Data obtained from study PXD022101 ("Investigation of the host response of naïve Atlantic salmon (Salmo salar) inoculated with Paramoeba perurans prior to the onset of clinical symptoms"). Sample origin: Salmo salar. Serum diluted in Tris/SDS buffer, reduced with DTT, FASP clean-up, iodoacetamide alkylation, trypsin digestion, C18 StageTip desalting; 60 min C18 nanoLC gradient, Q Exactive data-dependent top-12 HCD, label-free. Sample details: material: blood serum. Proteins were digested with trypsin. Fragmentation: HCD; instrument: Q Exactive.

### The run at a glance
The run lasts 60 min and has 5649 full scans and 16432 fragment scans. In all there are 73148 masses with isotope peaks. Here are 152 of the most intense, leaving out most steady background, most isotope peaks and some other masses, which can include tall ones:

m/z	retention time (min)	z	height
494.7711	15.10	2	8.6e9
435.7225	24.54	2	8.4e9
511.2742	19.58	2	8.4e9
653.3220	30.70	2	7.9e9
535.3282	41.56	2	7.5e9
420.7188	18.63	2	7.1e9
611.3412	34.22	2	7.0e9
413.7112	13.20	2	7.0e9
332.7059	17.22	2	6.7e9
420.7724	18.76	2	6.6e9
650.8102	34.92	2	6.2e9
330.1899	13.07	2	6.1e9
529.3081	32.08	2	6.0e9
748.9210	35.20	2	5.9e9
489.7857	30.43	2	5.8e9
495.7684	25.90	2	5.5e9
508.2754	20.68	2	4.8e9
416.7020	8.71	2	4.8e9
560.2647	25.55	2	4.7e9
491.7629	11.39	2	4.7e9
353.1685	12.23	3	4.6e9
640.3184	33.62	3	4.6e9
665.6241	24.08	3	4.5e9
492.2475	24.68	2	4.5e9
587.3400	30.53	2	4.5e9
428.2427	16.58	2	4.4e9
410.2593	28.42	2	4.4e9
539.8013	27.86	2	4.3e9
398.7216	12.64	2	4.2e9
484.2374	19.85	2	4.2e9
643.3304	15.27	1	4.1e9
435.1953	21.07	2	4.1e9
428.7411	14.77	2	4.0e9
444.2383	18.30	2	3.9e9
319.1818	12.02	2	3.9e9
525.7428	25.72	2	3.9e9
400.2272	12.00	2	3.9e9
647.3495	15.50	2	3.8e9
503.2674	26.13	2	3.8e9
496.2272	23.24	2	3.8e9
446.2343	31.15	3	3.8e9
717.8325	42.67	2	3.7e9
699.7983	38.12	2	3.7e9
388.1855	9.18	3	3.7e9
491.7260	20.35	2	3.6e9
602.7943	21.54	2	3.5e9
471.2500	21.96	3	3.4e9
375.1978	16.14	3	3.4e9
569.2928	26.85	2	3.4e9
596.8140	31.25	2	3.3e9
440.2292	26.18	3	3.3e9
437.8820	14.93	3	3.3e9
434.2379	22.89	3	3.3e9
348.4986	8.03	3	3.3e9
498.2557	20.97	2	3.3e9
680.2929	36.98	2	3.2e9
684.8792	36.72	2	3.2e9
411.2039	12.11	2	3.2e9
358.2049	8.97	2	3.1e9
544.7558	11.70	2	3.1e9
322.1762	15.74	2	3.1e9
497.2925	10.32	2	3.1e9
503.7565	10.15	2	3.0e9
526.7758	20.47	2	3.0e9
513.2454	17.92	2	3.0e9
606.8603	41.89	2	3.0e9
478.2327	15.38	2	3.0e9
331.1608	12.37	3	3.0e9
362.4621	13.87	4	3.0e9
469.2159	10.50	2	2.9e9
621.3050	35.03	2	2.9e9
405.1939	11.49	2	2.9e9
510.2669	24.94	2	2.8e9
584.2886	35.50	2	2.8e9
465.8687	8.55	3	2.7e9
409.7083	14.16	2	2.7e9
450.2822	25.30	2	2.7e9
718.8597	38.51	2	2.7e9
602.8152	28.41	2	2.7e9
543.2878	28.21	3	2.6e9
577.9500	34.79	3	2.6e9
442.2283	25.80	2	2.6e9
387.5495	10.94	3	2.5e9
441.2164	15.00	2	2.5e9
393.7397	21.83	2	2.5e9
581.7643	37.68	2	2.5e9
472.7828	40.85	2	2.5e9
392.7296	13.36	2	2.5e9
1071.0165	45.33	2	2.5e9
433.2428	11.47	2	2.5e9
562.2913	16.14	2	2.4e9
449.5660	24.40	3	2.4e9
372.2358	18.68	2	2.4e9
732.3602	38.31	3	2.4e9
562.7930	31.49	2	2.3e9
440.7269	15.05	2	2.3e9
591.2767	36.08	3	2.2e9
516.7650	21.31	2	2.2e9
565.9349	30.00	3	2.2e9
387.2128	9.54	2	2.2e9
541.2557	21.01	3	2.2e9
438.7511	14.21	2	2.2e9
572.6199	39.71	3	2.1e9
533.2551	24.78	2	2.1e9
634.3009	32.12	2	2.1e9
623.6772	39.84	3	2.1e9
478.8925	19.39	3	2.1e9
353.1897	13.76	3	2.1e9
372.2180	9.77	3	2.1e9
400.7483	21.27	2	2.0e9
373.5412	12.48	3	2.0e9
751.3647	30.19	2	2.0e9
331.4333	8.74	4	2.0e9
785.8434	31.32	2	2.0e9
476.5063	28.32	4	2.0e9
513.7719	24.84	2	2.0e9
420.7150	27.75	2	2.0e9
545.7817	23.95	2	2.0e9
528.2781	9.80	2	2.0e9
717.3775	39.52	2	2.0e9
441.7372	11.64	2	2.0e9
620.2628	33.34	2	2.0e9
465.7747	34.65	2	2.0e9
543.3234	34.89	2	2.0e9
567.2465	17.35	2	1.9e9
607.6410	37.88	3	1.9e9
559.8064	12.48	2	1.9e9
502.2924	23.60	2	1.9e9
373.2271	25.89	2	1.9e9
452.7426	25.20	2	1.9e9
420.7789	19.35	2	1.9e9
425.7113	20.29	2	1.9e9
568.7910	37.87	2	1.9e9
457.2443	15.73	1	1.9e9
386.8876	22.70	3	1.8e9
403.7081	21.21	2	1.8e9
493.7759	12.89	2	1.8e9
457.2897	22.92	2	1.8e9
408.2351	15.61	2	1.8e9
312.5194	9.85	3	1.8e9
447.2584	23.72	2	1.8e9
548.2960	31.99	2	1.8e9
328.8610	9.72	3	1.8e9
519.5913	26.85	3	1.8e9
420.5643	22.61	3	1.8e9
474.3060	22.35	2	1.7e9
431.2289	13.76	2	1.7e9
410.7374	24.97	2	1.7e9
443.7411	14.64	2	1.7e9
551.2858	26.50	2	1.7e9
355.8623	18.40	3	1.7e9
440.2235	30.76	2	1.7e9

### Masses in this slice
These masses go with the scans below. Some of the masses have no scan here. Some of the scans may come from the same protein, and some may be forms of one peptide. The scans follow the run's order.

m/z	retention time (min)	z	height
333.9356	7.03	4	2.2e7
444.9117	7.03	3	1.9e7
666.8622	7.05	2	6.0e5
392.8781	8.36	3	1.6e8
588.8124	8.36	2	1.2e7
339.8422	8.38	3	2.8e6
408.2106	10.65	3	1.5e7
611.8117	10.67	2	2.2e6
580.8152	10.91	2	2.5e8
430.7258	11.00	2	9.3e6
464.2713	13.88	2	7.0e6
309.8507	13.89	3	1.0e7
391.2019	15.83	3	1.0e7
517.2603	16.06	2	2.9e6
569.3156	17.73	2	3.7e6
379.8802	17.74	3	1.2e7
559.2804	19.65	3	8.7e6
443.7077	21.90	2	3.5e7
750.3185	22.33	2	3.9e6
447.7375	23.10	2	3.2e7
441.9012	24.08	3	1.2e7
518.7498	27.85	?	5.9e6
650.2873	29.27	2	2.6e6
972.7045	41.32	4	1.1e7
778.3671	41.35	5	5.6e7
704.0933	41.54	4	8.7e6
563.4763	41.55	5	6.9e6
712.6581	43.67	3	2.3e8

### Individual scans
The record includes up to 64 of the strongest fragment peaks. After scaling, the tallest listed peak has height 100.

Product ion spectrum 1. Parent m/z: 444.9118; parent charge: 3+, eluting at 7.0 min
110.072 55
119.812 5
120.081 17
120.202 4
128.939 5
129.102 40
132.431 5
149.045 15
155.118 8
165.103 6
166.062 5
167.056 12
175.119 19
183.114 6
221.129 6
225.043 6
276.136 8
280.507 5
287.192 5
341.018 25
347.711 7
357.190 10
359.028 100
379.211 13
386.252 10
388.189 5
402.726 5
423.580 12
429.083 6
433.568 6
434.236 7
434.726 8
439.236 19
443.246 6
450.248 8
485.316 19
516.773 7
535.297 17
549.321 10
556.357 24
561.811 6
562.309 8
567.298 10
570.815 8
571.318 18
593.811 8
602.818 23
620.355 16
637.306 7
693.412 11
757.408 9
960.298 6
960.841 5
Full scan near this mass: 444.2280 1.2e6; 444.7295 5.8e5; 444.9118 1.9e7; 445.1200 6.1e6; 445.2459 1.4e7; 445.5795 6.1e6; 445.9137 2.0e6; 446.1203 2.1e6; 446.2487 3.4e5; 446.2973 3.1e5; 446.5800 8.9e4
First choice: KATFQHAVM(+15.99)KR
How sure: 0.99
From: Albumin 1 (alb1, P21848)
Fragment matches: imm H 110.072, imm F 120.081, y1 175.119, b2-NH3 183.114, b6 2+ 357.190, y6 2+ 379.211, y3-CH4SO 386.252, parent-CH4SO 3+ 423.580, y7-NH3 2+ 434.726, parent-NH3 3+ 439.236, y3 450.248, y4-CH4SO 485.316, y8 2+ 516.773, y9-CH4SO 2+ 535.297, y4 549.321, y5-CH4SO 556.357, y9 2+ 567.298, y10-CH4SO 2+ 570.815, y10-H2O 2+ 593.811, y10 2+ 602.818, y5 620.355, y6-CH4SO 693.412, y6 757.408

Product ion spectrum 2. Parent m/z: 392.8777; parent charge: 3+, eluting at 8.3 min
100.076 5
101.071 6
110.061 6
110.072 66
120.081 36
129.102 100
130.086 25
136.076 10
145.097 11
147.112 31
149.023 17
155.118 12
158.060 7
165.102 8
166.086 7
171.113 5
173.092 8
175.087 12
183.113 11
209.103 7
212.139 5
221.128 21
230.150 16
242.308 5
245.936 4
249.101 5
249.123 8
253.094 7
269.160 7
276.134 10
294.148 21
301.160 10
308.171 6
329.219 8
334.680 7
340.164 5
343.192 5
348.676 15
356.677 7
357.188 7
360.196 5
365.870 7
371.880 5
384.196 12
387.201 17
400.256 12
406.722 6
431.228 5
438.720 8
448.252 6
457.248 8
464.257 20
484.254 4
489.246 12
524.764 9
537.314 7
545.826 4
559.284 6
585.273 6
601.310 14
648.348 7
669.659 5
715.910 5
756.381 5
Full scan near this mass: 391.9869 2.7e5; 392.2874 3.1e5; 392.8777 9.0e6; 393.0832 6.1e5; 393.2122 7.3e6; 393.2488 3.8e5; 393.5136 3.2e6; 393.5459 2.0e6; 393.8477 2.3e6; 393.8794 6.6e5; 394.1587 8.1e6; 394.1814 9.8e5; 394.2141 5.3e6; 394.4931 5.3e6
Compared with scan 1, the neutral mass is about 156.10 Da lighter. Shared peaks include that scan's b6 2+. Moved by the same mass, divided by the ion's charge: that scan's y3 to 294.148 (y2 here), y5 to 464.257 (y4 here), y6 to 601.310 (y5 here), y6 2+ to 301.160 (y5 2+ here), y8 2+ to 438.720 (y7 2+ here).
First choice: KATFQHAVM(+15.99)K
How sure: 0.99
From: Albumin 1 (alb1, P21848)
Fragment matches: imm Q 101.071, imm H 110.072, imm F 120.081, y1-H2O 129.102, y1-NH3 130.086, int AT-CO 145.097, y1 147.112, int AV 171.113, int AT 173.092, b2-NH3 183.113, int HA 209.103, int TF-CO 221.128, y2-CH4SO 230.150, int TF 249.123, y5-CH4SO 2+ 269.160, int FQ 276.134, y2 294.148, y5 2+ 301.160, int HAV 308.171, y3-CH4SO 329.219, b6-NH3 2+ 348.676, y6-NH3 2+ 356.677, b6 2+ 357.188, b7-NH3 2+ 384.196, parent-NH3 3+ 387.201, y4-CH4SO 400.256, y7-CH4SO 2+ 406.722, b4-NH3 431.228, y7 2+ 438.720, b4 448.252, y8-CH4SO 2+ 457.248, y4 464.257, y8 2+ 489.246, y9 2+ 524.764, y5-CH4SO 537.314, b5-NH3 559.284, y5 601.310

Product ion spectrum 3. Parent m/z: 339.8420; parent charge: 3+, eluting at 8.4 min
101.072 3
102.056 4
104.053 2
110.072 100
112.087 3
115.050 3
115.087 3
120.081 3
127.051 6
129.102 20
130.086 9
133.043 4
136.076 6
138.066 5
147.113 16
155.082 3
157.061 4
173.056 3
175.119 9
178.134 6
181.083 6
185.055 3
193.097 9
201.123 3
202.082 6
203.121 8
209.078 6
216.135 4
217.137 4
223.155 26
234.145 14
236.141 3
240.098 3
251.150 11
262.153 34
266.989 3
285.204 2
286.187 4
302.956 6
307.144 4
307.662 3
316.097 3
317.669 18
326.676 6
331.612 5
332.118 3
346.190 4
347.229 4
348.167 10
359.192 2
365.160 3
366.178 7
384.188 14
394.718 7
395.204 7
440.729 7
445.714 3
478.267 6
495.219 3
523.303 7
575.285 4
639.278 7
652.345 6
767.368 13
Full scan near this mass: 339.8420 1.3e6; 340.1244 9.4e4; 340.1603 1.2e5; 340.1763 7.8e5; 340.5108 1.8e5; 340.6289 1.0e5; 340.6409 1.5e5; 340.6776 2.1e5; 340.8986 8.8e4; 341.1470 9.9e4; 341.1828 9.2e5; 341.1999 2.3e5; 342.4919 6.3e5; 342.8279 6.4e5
First choice: HLDSVQYR
How sure: 0.55
Close rivals: HLRSDFDK (prob. 0.05)
From: Methylosome protein WDR77 (LOC106565677, A0A1S3LC33), if the peptide is right
Fragment matches for the leading candidate: imm Q 101.072, imm H 110.072, imm R-NH3 112.087, imm Y 136.076, y1 175.119, a2 223.155, b2 251.150, y5-H2O 2+ 317.669, y5 2+ 326.676, b3-H2O 348.167, b3 366.178, y6 2+ 384.188, y7 2+ 440.729, y5 652.345, y6 767.368

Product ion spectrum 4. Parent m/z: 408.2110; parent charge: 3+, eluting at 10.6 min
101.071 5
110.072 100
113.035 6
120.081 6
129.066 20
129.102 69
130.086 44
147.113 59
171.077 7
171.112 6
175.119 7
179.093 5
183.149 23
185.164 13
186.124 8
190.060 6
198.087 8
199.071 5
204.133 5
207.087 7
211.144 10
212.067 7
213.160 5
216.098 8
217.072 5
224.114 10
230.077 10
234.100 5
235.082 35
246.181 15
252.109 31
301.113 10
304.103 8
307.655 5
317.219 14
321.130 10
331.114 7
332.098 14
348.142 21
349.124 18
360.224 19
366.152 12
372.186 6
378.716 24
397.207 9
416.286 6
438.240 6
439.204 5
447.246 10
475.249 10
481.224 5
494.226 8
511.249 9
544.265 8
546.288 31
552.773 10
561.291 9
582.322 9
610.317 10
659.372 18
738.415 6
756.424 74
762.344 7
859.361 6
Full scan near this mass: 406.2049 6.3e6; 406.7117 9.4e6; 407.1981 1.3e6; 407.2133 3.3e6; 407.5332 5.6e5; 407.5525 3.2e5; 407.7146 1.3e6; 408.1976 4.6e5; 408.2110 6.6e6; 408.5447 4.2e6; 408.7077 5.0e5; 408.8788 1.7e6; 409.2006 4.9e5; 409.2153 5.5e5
First choice: TNNHPLADNVK
How sure: 0.99
From: Basement membrane-specific heparan sulfate proteoglycan core protein (LOC106592278, A0ABM3CJF6)
Fragment matches: imm H 110.072, y1-H2O 129.102, y1-NH3 130.086, y1 147.113, int PL-CO 183.149, b2-H2O 198.087, b2-NH3 199.071, int PL 211.144, b2 216.098, int NH-CO 224.114, int DN 230.077, b4 2+ 234.100, y2 246.181, int NH 252.109, int ADN 301.113, y3 360.224, int NNH 366.152, y7 2+ 378.716, int PLAD 397.207, y8-H2O 2+ 438.240, y8 2+ 447.246, y4 475.249, int PLADN 511.249, y5 546.288, y10-NH3 2+ 552.773, y10 2+ 561.291, int PLADNV 610.317, y6 659.372, y7-H2O 738.415, y7 756.424

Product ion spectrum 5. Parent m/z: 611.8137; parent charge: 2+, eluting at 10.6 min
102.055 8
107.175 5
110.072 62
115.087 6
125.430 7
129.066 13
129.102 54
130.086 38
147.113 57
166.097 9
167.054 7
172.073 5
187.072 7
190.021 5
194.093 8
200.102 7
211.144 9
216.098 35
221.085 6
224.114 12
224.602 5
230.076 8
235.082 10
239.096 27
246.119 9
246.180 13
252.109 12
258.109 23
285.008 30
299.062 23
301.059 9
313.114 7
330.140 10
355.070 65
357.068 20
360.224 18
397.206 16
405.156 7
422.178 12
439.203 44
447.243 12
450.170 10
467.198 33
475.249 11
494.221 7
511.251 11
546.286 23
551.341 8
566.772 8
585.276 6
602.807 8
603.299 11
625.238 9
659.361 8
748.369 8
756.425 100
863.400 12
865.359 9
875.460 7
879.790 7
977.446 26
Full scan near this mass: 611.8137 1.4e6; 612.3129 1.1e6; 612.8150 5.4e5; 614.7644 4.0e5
Same neutral mass as scan 4, in a different charge state and at about the same time. The peaks in common include that scan's y1, y2, y3, y4, y5, y6, y7 and y8 2+.
First choice: TNNHPLADNVK
How sure: 0.99
From: Basement membrane-specific heparan sulfate proteoglycan core protein (LOC106592278, A0ABM3CJF6)
Fragment matches: imm H 110.072, y1-H2O 129.102, y1-NH3 130.086, y1 147.113, int AD 187.072, int PL 211.144, b2 216.098, int NH-CO 224.114, int DN 230.076, y2 246.180, int NH 252.109, b3-NH3 313.114, b3 330.140, y3 360.224, int PLAD 397.206, a4 439.203, y8 2+ 447.243, b4-NH3 450.170, b4 467.198, y4 475.249, int PLADN 511.251, y5 546.286, parent-H2O 2+ 602.807, parent-NH3 2+ 603.299, y6 659.361, b7 748.369, y7 756.425, b8 863.400, y8-H2O 875.460, b9 977.446

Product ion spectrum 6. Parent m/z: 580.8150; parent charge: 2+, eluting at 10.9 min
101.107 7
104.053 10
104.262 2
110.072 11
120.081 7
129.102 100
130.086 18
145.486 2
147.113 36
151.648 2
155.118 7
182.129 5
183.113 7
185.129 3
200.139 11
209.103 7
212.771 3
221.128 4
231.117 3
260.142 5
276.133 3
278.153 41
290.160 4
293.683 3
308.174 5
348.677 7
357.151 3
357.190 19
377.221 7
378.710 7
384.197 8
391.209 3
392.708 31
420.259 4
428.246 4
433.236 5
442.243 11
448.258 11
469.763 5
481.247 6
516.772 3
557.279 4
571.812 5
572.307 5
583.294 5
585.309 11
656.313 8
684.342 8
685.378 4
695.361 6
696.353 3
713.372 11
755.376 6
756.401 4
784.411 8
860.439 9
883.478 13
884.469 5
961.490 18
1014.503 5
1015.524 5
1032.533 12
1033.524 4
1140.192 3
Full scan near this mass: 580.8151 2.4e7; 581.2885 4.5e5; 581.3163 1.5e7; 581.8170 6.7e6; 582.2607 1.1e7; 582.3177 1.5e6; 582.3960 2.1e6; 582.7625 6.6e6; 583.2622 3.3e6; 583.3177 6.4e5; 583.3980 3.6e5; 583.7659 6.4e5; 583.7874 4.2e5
Relative to scan 2, the neutral mass is about 16.00 Da lighter. Recurring here: that scan's b4, b6 2+ and y1. Shifted by that mass, divided by the ion's charge: scan 2's y2 to 278.153, y8 2+ to 481.247, y9 2+ to 516.772.
First choice: KATFQHAVMK
How sure: 0.99
From: Albumin 1 (alb1, P21848)
Fragment matches: a1 101.107, imm M 104.053, imm H 110.072, imm F 120.081, y1-H2O 129.102, y1-NH3 130.086, y1 147.113, b2-H2O 182.129, b2-NH3 183.113, b2 200.139, int HA 209.103, int VM 231.117, y2-H2O 260.142, int FQ 276.133, y2 278.153, int HAV 308.174, b6-NH3 2+ 348.677, b6 2+ 357.190, y3 377.221, b7-NH3 2+ 384.197, b7 2+ 392.708, a4 420.259, b8-H2O 2+ 433.236, b8 2+ 442.243, b4 448.258, y8 2+ 481.247, y9 2+ 516.772, parent-H2O 2+ 571.812, parent-NH3 2+ 572.307, a6 685.378, b6-H2O 695.361, b6-NH3 696.353, b6 713.372, b7 784.411, y7 860.439, b8 883.478, y8 961.490, y9 1032.533

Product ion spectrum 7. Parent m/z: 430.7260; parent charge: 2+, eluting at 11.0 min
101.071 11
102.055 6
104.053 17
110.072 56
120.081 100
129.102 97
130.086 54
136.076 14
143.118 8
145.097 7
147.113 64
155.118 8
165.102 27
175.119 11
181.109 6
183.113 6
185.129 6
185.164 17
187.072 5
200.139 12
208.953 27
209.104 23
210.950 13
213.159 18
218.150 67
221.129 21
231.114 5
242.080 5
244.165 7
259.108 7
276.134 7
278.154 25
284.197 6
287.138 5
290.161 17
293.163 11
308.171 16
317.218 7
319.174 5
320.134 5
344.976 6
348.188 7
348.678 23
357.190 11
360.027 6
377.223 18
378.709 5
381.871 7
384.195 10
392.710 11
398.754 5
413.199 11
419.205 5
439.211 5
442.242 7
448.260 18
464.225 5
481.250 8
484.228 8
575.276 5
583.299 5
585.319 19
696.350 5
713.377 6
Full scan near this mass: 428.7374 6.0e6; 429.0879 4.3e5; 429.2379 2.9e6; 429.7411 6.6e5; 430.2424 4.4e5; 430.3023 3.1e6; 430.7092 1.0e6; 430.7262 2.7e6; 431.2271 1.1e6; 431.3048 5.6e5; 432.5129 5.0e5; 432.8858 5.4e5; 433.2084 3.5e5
Against scan 6, this peptide measures about 300.18 Da lighter. Recurring here: that scan's y1, y2 and y3. Shifted by that mass: that scan's b6 to 413.199 (b3 here), b7 to 484.228 (b4 here), b8 to 583.299 (b5 here).
First choice: FQHAVMK
How sure: 0.99
From: Albumin 1 (alb1, P21848)
Fragment matches: imm Q 101.071, imm M 104.053, imm H 110.072, imm F 120.081, y1-H2O 129.102, y1-NH3 130.086, y1 147.113, int HA-CO 181.109, int HA 209.104, int VM 231.114, b2-NH3 259.108, b2 276.134, y2 278.154, y5 2+ 293.163, int HAV 308.171, y6-NH3 2+ 348.678, y6 2+ 357.190, y3 377.223, b3 413.199, int HAVM 439.211, y4 448.260, b4 484.228, b5 583.299, y5 585.319, y6-NH3 696.350, y6 713.377

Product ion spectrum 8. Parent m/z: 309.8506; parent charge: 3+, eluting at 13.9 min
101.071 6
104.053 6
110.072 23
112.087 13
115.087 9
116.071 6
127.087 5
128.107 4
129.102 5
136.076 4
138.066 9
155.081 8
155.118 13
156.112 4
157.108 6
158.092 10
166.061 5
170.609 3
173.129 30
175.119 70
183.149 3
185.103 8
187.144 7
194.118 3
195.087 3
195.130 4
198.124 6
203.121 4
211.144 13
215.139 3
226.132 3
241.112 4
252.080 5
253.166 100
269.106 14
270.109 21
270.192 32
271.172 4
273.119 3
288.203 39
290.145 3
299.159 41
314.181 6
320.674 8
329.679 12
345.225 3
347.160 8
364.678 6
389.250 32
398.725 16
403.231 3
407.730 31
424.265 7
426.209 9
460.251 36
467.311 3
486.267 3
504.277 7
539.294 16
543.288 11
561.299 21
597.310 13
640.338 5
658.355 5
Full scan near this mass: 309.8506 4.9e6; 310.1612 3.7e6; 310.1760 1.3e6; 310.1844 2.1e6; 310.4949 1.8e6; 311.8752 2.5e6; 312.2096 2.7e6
First choice: LRPGDTLR
How sure: 0.99
From: Basement membrane-specific heparan sulfate proteoglycan core protein (LOC106592278, A0ABM3CJF6)
Fragment matches: imm R-NH3 112.087, b2-NH3 2+ 127.087, int PG 155.081, y1-H2O 157.108, y1-NH3 158.092, y1 175.119, int TL-CO 187.144, y3 2+ 195.130, int TL 215.139, b2-NH3 253.166, int PGD 270.109, b2 270.192, y2 288.203, b6 2+ 320.674, y6 2+ 329.679, y3 389.250, y7-H2O 2+ 398.725, y7 2+ 407.730, b4 424.265, int RPGD 426.209, y4-H2O 486.267, y4 504.277, b5 539.294, y5-H2O 543.288, y5 561.299, b6 640.338, y6 658.355

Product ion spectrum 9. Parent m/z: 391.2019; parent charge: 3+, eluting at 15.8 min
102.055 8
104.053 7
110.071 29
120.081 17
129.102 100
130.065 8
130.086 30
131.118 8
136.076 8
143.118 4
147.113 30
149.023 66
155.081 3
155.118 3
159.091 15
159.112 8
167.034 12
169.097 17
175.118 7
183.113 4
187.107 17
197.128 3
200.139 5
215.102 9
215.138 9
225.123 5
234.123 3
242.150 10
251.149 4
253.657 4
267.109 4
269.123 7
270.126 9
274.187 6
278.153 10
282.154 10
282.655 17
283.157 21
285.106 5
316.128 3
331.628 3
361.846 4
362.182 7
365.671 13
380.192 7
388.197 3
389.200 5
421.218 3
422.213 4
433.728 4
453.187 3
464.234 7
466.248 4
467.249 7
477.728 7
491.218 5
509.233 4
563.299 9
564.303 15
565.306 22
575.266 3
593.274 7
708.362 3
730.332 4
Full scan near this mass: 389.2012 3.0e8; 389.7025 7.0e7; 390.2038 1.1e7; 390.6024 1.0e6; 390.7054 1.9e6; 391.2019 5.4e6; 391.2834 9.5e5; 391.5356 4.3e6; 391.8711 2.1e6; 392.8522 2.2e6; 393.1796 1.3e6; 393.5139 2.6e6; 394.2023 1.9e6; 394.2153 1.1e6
First choice: AKELHEWMK
How sure: 0.99
From: Fast myotomal muscle troponin-T isoform X1 (LOC100136357, B5DGZ6)
Fragment matches: imm E 102.055, imm M 104.053, imm H 110.071, y1-H2O 129.102, y1-NH3 130.086, y1 147.113, imm W 159.091, b2-NH3 183.113, b2 200.139, y2 278.153, int ELH-H2O 362.182, y5 2+ 365.671, int ELH 380.192, y6 2+ 422.213, int HEW 453.187, y3 464.234, y7-H2O 2+ 477.728, int ELHE 509.233, y4-H2O 575.266, y4 593.274, b6 708.362, y5 730.332

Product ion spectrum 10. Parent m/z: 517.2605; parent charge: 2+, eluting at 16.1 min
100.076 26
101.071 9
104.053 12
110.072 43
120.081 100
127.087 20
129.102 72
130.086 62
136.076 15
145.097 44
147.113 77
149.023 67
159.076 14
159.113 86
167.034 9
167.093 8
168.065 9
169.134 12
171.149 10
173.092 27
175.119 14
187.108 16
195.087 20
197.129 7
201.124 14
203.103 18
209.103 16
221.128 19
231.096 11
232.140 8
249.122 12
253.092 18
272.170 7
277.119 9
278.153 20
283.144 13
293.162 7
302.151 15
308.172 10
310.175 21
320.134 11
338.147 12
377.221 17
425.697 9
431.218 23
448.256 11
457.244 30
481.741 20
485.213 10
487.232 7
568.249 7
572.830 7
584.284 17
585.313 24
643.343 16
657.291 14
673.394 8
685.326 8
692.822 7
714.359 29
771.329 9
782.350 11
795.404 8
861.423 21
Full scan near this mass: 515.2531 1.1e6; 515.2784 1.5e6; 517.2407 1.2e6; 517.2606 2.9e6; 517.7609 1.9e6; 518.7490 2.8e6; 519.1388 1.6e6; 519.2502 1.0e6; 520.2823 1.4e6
Compared with scan 6, this peptide measures about 127.11 Da lighter. The peaks in common include that scan's y1, y2 and y3. Moved by the same mass: scan 6's b7 to 657.291 (b6 here).
First choice: ATFQ(+0.98)HAVMK
How sure: 0.99
From: Albumin 1 (alb1, P21848)
Fragment matches: imm M 104.053, imm H 110.072, imm F 120.081, y1-H2O 129.102, y1-NH3 130.086, a2 145.097, y1 147.113, b2 173.092, int HA 209.103, int TF-CO 221.128, int TF 249.122, int FQ(+0.98) 277.119, y2 278.153, y5 2+ 293.162, b3-H2O 302.151, int HAV 308.172, int Q(+0.98)HA 338.147, y3 377.221, y7 2+ 431.218, y4 448.256, y8 2+ 481.741, int FQ(+0.98)HA 485.213, b5-H2O 568.249, y5 585.313, b6 657.291, y6 714.359, y7 861.423

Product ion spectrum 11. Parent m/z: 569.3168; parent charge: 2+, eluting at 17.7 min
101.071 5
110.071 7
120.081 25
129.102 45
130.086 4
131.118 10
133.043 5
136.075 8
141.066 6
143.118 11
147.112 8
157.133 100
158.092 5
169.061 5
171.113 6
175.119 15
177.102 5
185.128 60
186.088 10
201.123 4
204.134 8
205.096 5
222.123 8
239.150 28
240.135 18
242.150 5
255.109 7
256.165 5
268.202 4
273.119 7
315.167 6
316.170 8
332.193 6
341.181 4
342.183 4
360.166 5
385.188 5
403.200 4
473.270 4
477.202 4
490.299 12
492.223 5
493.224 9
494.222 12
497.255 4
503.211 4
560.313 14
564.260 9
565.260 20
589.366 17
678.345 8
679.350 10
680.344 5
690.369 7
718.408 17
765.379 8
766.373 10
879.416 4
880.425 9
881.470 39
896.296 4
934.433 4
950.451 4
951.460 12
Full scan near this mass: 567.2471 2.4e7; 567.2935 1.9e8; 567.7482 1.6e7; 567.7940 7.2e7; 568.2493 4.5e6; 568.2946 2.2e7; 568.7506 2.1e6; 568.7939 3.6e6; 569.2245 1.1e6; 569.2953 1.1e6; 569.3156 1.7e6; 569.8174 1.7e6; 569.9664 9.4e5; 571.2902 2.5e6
First choice: QKYEVTTLR
How sure: 0.99
From: Fast myotomal muscle troponin-T isoform X1 (LOC100136357, B5DGZ6)
Fragment matches: a1 101.071, imm Y 136.075, y1-NH3 158.092, y1 175.119, b2-H2O 239.150, b2-NH3 240.135, b3-NH3 403.200, y4-NH3 473.270, y4 490.299, parent-H2O 2+ 560.313, y5 589.366, y6 718.408, y7 881.470

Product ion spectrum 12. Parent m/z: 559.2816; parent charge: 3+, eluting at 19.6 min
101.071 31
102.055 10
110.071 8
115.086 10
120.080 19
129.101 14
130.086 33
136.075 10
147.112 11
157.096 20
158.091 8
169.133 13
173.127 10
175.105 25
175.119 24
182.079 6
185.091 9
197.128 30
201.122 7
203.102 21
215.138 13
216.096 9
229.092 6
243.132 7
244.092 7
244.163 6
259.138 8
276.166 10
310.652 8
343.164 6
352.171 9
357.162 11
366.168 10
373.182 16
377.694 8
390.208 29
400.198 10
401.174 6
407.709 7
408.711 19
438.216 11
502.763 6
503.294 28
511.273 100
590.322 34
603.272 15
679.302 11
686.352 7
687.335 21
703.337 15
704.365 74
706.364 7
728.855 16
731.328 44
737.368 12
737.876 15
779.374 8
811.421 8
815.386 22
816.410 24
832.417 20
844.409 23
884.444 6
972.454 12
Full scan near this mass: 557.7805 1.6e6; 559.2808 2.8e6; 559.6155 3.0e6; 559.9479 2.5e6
First choice: TTERDQLQNSLNTR
How sure: 0.99
From: a variant or close relative of GRIP domain-containing protein RUD3-like (LOC123744215, A0ABM3F6N0)
Fragment matches: imm Q 101.071, imm E 102.055, y1-NH3 158.091, int SL-CO 173.127, a2 175.105, y1 175.119, b2-H2O 185.091, int SL 201.122, b2 203.102, int NT 216.096, int DQ 244.092, y2-NH3 259.138, y2 276.166, b6-H2O 2+ 357.162, b6 2+ 366.168, y3-NH3 373.182, y3 390.208, int ERD 401.174, y7-H2O 2+ 407.709, y4 503.294, y5 590.322, b5 603.272, y6-H2O 686.352, y6-NH3 687.335, a6 703.337, y6 704.365, y12-NH3 2+ 728.855, b6 731.328, y12 2+ 737.368, y12 2+ 13C 737.876, y13-NH3 2+ 779.374, y7 832.417, b7 844.409

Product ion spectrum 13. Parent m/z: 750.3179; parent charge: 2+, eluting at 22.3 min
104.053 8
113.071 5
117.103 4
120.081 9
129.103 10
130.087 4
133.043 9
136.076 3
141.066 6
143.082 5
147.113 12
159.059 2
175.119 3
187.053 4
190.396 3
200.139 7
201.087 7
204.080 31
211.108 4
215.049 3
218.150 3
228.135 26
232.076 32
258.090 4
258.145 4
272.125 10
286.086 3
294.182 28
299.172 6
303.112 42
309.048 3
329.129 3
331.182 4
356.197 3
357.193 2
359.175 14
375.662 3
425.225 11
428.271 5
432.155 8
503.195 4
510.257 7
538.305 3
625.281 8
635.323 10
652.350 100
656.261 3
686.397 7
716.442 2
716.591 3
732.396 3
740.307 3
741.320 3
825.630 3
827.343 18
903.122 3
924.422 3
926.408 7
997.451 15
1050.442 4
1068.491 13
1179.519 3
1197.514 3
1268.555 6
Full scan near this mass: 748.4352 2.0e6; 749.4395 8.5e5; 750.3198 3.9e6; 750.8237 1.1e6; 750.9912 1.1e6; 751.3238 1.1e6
First choice: C(+57.02)AAEAAVSDDSFEK
How sure: 0.99
From: Albumin 1 (alb1, P21848)
Fragment matches: imm F 120.081, y1-H2O 129.103, y1-NH3 130.087, a1 133.043, int AA 143.082, y1 147.113, int AE 201.087, a2 204.080, b2 232.076, y2-H2O 258.145, int AAE 272.125, b3 303.112, b4 432.155, b5 503.195, y4 510.257, y5 625.281, y6 740.307, parent-H2O 2+ 741.320, y7 827.343, y8 926.408, y9 997.451, y10 1068.491, y11-H2O 1179.519, y11 1197.514, y12 1268.555

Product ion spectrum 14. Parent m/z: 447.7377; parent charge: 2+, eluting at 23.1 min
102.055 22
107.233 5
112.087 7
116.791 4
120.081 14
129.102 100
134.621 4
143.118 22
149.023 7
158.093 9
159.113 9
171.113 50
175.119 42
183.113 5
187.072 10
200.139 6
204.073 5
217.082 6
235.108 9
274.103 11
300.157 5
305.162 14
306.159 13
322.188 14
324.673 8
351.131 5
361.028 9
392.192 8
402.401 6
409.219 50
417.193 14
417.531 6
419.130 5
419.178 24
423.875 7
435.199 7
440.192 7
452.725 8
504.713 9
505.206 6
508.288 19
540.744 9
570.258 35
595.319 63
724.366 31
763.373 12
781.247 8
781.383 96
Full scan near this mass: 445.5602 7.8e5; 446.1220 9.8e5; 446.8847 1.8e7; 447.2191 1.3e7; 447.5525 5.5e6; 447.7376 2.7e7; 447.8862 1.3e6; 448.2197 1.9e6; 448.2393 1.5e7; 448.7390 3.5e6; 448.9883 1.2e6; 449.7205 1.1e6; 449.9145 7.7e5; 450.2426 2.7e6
First choice: LGESVSFR
How sure: 0.99
From: Basement membrane-specific heparan sulfate proteoglycan core protein (LOC106592278, A0ABM3CJF6)
Fragment matches: imm E 102.055, imm R-NH3 112.087, imm F 120.081, a2 143.118, y1-NH3 158.093, b2 171.113, y1 175.119, int GE 187.072, int ES 217.082, int SF 235.108, int GES 274.103, b3 300.157, y2-NH3 305.162, y2 322.188, y3-NH3 392.192, y3 409.219, y4 508.288, y5 595.319, y6 724.366, y7-H2O 763.373, y7 781.383

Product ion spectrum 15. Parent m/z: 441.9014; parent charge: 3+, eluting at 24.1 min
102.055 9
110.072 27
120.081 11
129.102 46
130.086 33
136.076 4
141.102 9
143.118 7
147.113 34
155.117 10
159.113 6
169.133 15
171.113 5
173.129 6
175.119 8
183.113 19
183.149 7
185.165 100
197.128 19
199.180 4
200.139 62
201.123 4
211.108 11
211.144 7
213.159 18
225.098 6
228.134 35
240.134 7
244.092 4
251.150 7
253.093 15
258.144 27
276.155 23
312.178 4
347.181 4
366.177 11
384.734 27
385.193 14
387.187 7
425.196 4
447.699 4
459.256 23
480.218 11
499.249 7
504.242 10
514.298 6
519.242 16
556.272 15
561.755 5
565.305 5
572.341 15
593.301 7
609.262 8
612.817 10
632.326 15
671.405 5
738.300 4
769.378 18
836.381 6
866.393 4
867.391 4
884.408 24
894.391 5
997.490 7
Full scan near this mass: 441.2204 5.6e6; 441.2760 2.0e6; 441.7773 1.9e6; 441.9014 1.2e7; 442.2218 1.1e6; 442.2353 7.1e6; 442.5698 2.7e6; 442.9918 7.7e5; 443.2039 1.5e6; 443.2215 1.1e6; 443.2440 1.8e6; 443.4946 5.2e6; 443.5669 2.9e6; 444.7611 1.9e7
First choice: VLNIDHLNEEK
How sure: 0.99
From: Fast myotomal muscle troponin-T isoform X1 (LOC100136357, B5DGZ6)
Fragment matches: imm E 102.055, imm H 110.072, y1-H2O 129.102, y1-NH3 130.086, y1 147.113, a2 185.165, int LN-CO 200.139, b2 213.159, int DH-CO 225.098, int LN 228.134, int NE 244.092, int HL 251.150, int DH 253.093, y2-H2O 258.144, y2 276.155, int IDH 366.177, y6 2+ 385.193, y3-H2O 387.187, int NIDH 480.218, y8 2+ 499.249, y4 519.242, y9 2+ 556.272, y10 2+ 612.817, y5 632.326, y6 769.378, y7-H2O 866.393, y7-NH3 867.391, y7 884.408, y8 997.490

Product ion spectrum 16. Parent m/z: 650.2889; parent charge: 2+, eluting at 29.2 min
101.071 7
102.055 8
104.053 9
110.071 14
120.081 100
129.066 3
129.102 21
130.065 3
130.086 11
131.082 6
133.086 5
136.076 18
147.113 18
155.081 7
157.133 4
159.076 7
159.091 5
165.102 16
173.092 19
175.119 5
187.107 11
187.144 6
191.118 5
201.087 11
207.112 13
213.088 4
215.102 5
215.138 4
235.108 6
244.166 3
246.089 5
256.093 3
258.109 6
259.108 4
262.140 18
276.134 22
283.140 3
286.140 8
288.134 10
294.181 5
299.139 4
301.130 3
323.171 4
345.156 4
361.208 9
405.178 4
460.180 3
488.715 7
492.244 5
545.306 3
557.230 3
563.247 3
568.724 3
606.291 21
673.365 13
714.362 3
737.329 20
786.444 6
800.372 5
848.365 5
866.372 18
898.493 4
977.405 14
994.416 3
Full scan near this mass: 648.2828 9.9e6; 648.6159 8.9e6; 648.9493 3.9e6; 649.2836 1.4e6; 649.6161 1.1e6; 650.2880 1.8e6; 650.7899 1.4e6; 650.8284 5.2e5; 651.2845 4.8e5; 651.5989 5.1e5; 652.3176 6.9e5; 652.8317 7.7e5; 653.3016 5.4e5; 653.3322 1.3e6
First choice: ASFQEMGGMVDK
How sure: 0.99
From: Albumin 1 (alb1, P21848)
Fragment matches: imm Q 101.071, imm E 102.055, imm M 104.053, imm F 120.081, y1-H2O 129.102, y1-NH3 130.086, a2 131.082, y1 147.113, b2 159.076, int VD-CO 187.107, int SF-CO 207.112, int VD 215.102, int SF 235.108, int MGG 246.089, int QE 258.109, y2 262.140, int FQ 276.134, b3-H2O 288.134, int GGMV 345.156, y3 361.208, int FQE 405.178, y9-H2O 2+ 488.715, y4 492.244, b5 563.247, y6 606.291, y7 737.329, y8-H2O 848.365, y8 866.372, y9-NH3 977.405

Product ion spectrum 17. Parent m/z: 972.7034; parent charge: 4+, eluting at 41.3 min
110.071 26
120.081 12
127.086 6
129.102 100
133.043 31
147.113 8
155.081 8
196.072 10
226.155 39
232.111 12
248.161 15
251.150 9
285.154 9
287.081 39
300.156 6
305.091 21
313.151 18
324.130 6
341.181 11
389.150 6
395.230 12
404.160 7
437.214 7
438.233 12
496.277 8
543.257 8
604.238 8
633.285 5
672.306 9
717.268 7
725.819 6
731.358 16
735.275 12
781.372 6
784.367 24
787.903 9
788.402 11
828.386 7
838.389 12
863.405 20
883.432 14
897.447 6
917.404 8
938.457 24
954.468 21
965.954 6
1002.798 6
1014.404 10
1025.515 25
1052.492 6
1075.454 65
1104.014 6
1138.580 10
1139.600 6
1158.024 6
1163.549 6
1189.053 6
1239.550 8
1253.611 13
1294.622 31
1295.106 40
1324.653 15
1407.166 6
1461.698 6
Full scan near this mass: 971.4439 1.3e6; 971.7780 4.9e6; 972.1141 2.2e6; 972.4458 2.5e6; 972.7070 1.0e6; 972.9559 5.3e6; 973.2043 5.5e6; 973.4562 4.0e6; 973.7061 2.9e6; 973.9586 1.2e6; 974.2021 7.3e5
First choice: GSC(+57.02)VEAMKPDPKPDGLSEHYDIHADIAAVC(+57.02)QTFTK
How sure: 0.99
From: Albumin 1 (alb1, P21848)
Fragment matches: imm H 110.071, imm F 120.081, y1-H2O 129.102, imm C(cam) 133.043, y1 147.113, int KP 226.155, y2 248.161, int IH 251.150, b3-H2O 287.081, int VEA 300.156, b3 305.091, int HAD 324.130, int KPD 341.181, int C(+57.02)VE 389.150, y3 395.230, b4 404.160, int DIHA 437.214, int KPDP 438.233, y4 496.277, b6 604.238, b7-H2O 717.268, y13 2+ 731.358, b7 735.275, y6 784.367, y14 2+ 787.903, y14 2+ 13C 788.402, y23 3+ 863.405, y7 883.432, b25 3+ 917.404, y25 3+ 938.457, y8 954.468, y9 1025.515, b10 1075.454, y10 1138.580, y11 1253.611, y23 2+ 1294.622, y12 1324.653, y25 2+ 1407.166, y13 1461.698

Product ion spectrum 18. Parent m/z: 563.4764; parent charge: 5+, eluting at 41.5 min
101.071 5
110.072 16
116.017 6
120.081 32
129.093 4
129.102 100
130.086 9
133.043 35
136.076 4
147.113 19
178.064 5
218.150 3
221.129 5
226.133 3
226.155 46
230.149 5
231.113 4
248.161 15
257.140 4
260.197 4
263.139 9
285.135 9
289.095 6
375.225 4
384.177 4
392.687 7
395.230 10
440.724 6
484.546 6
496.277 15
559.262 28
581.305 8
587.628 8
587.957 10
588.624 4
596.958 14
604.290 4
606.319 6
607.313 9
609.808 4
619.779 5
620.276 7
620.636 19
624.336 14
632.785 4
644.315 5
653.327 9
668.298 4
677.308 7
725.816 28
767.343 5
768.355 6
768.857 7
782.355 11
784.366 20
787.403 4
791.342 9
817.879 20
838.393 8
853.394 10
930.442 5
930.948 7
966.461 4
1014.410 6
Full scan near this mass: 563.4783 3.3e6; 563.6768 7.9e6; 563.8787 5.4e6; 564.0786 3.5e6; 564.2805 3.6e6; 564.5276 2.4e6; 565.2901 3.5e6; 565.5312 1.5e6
Compared with scan 17, the neutral mass is about 1074.44 Da lighter. Recurring here: scan 17's y1, y2, y3, y4 and y6. Moved by the same mass, divided by the ion's charge: that scan's b25 3+ to 559.262 (b15 3+ here).
First choice: PKPDGLSEHYDIHADIAAVC(+57.02)QTFTK
How sure: 0.99
From: Albumin 1 (alb1, P21848)
Fragment matches: imm Q 101.071, imm H 110.072, imm F 120.081, y1-H2O 129.102, y1-NH3 130.086, imm C(cam) 133.043, imm Y 136.076, y1 147.113, b2 226.155, y2-H2O 230.149, y2 248.161, int C(+57.02)Q 289.095, y6-NH3 2+ 384.177, y6 2+ 392.687, y3 395.230, y4 496.277, b15 3+ 559.262, b16 3+ 596.958, y5-H2O 606.319, y5-NH3 607.313, b17 3+ 620.636, y5 624.336, b18 3+ 644.315, y6-NH3 767.343, y6 784.366, b15 2+ 838.393, b17 2+ 930.442, b17 2+ 13C 930.948

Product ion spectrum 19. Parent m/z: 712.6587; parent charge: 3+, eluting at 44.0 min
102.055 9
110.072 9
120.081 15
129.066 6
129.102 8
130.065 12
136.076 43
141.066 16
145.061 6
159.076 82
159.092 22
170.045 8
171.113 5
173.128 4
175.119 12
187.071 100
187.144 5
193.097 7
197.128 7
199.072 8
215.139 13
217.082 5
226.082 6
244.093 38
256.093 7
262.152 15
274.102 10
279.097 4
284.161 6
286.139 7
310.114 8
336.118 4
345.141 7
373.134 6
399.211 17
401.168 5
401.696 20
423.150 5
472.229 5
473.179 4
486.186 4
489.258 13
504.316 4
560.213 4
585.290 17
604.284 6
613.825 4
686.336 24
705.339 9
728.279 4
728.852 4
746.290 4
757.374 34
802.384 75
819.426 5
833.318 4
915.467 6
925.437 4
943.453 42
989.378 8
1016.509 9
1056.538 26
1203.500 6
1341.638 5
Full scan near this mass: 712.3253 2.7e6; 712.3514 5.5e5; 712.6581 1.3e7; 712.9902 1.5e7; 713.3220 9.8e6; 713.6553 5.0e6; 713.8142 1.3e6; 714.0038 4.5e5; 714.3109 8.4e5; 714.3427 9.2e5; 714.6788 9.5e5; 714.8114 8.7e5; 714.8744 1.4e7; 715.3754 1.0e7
First choice: no reliable match
Seems to contain ions of: DAGESGYDNGIIWATWHSR [z=3] - y1 175.119, b2 187.071, b3 244.093, y2 262.152, b4 373.134, y3 399.211, y4 585.290, y5 686.336, y6 757.374, y7 943.453, y8 1056.538

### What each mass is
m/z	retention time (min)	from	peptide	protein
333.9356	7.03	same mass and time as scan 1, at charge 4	KATFQHAVM(+15.99)KR	alb1
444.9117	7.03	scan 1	KATFQHAVM(+15.99)KR	alb1
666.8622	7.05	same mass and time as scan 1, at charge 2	KATFQHAVM(+15.99)KR	alb1
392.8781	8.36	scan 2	KATFQHAVM(+15.99)K	alb1
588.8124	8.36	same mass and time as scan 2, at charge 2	KATFQHAVM(+15.99)K	alb1
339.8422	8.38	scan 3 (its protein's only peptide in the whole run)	HLDSVQYR (uncertain)	Methylosome protein WDR77 (A0A1S3LC33), if the peptide is right (rests on one peptide)
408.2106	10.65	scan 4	TNNHPLADNVK	Basement membrane-specific heparan sulfate proteoglycan core protein (A0ABM3CJF6)
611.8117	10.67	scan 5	TNNHPLADNVK	Basement membrane-specific heparan sulfate proteoglycan core protein (A0ABM3CJF6)
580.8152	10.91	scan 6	KATFQHAVMK	alb1
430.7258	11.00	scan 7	FQHAVMK	alb1
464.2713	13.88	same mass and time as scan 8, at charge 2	LRPGDTLR	Basement membrane-specific heparan sulfate proteoglycan core protein (A0ABM3CJF6)
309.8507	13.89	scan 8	LRPGDTLR	Basement membrane-specific heparan sulfate proteoglycan core protein (A0ABM3CJF6)
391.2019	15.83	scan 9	AKELHEWMK	Fast myotomal muscle troponin-T isoform X1 (B5DGZ6)
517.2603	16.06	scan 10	ATFQ(+0.98)HAVMK	alb1
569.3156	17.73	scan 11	QKYEVTTLR	Fast myotomal muscle troponin-T isoform X1 (B5DGZ6)
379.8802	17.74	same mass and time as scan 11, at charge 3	QKYEVTTLR	Fast myotomal muscle troponin-T isoform X1 (B5DGZ6)
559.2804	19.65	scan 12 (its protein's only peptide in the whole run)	TTERDQLQNSLNTR	a variant or close relative of GRIP domain-containing protein RUD3-like (A0ABM3F6N0) (rests on one peptide)
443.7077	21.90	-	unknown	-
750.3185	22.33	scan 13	C(+57.02)AAEAAVSDDSFEK	alb1
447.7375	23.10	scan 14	LGESVSFR	Basement membrane-specific heparan sulfate proteoglycan core protein (A0ABM3CJF6)
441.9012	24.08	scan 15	VLNIDHLNEEK	Fast myotomal muscle troponin-T isoform X1 (B5DGZ6)
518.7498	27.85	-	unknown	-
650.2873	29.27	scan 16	ASFQEMGGMVDK	alb1
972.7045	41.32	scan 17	GSC(+57.02)VEAMKPDPKPDGLSEHYDIHADIAAVC(+57.02)QTFTK	alb1
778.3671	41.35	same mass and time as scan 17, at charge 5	GSC(+57.02)VEAMKPDPKPDGLSEHYDIHADIAAVC(+57.02)QTFTK	alb1
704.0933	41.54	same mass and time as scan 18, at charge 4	PKPDGLSEHYDIHADIAAVC(+57.02)QTFTK	alb1
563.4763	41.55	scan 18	PKPDGLSEHYDIHADIAAVC(+57.02)QTFTK	alb1
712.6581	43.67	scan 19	unknown	-

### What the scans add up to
- Scans 1, 2, 6, 7, 10, 13, 16, 17 and 18: 8 peptides of Albumin 1 (alb1, P21848). These scans cover residues 200-210, 244-255, 307-341 and 414-427 of its 608 residues.
- Scans 4, 5, 8 and 14: 3 peptides of Basement membrane-specific heparan sulfate proteoglycan core protein (LOC106592278, A0ABM3CJF6). These scans cover residues 35-42, 59-69 and 308-315 of its 384 residues.
- Scans 9, 11 and 15: 3 peptides of Fast myotomal muscle troponin-T isoform X1 (LOC100136357, B5DGZ6). These scans cover residues 161-171, 176-184 and 200-208 of its 227 residues.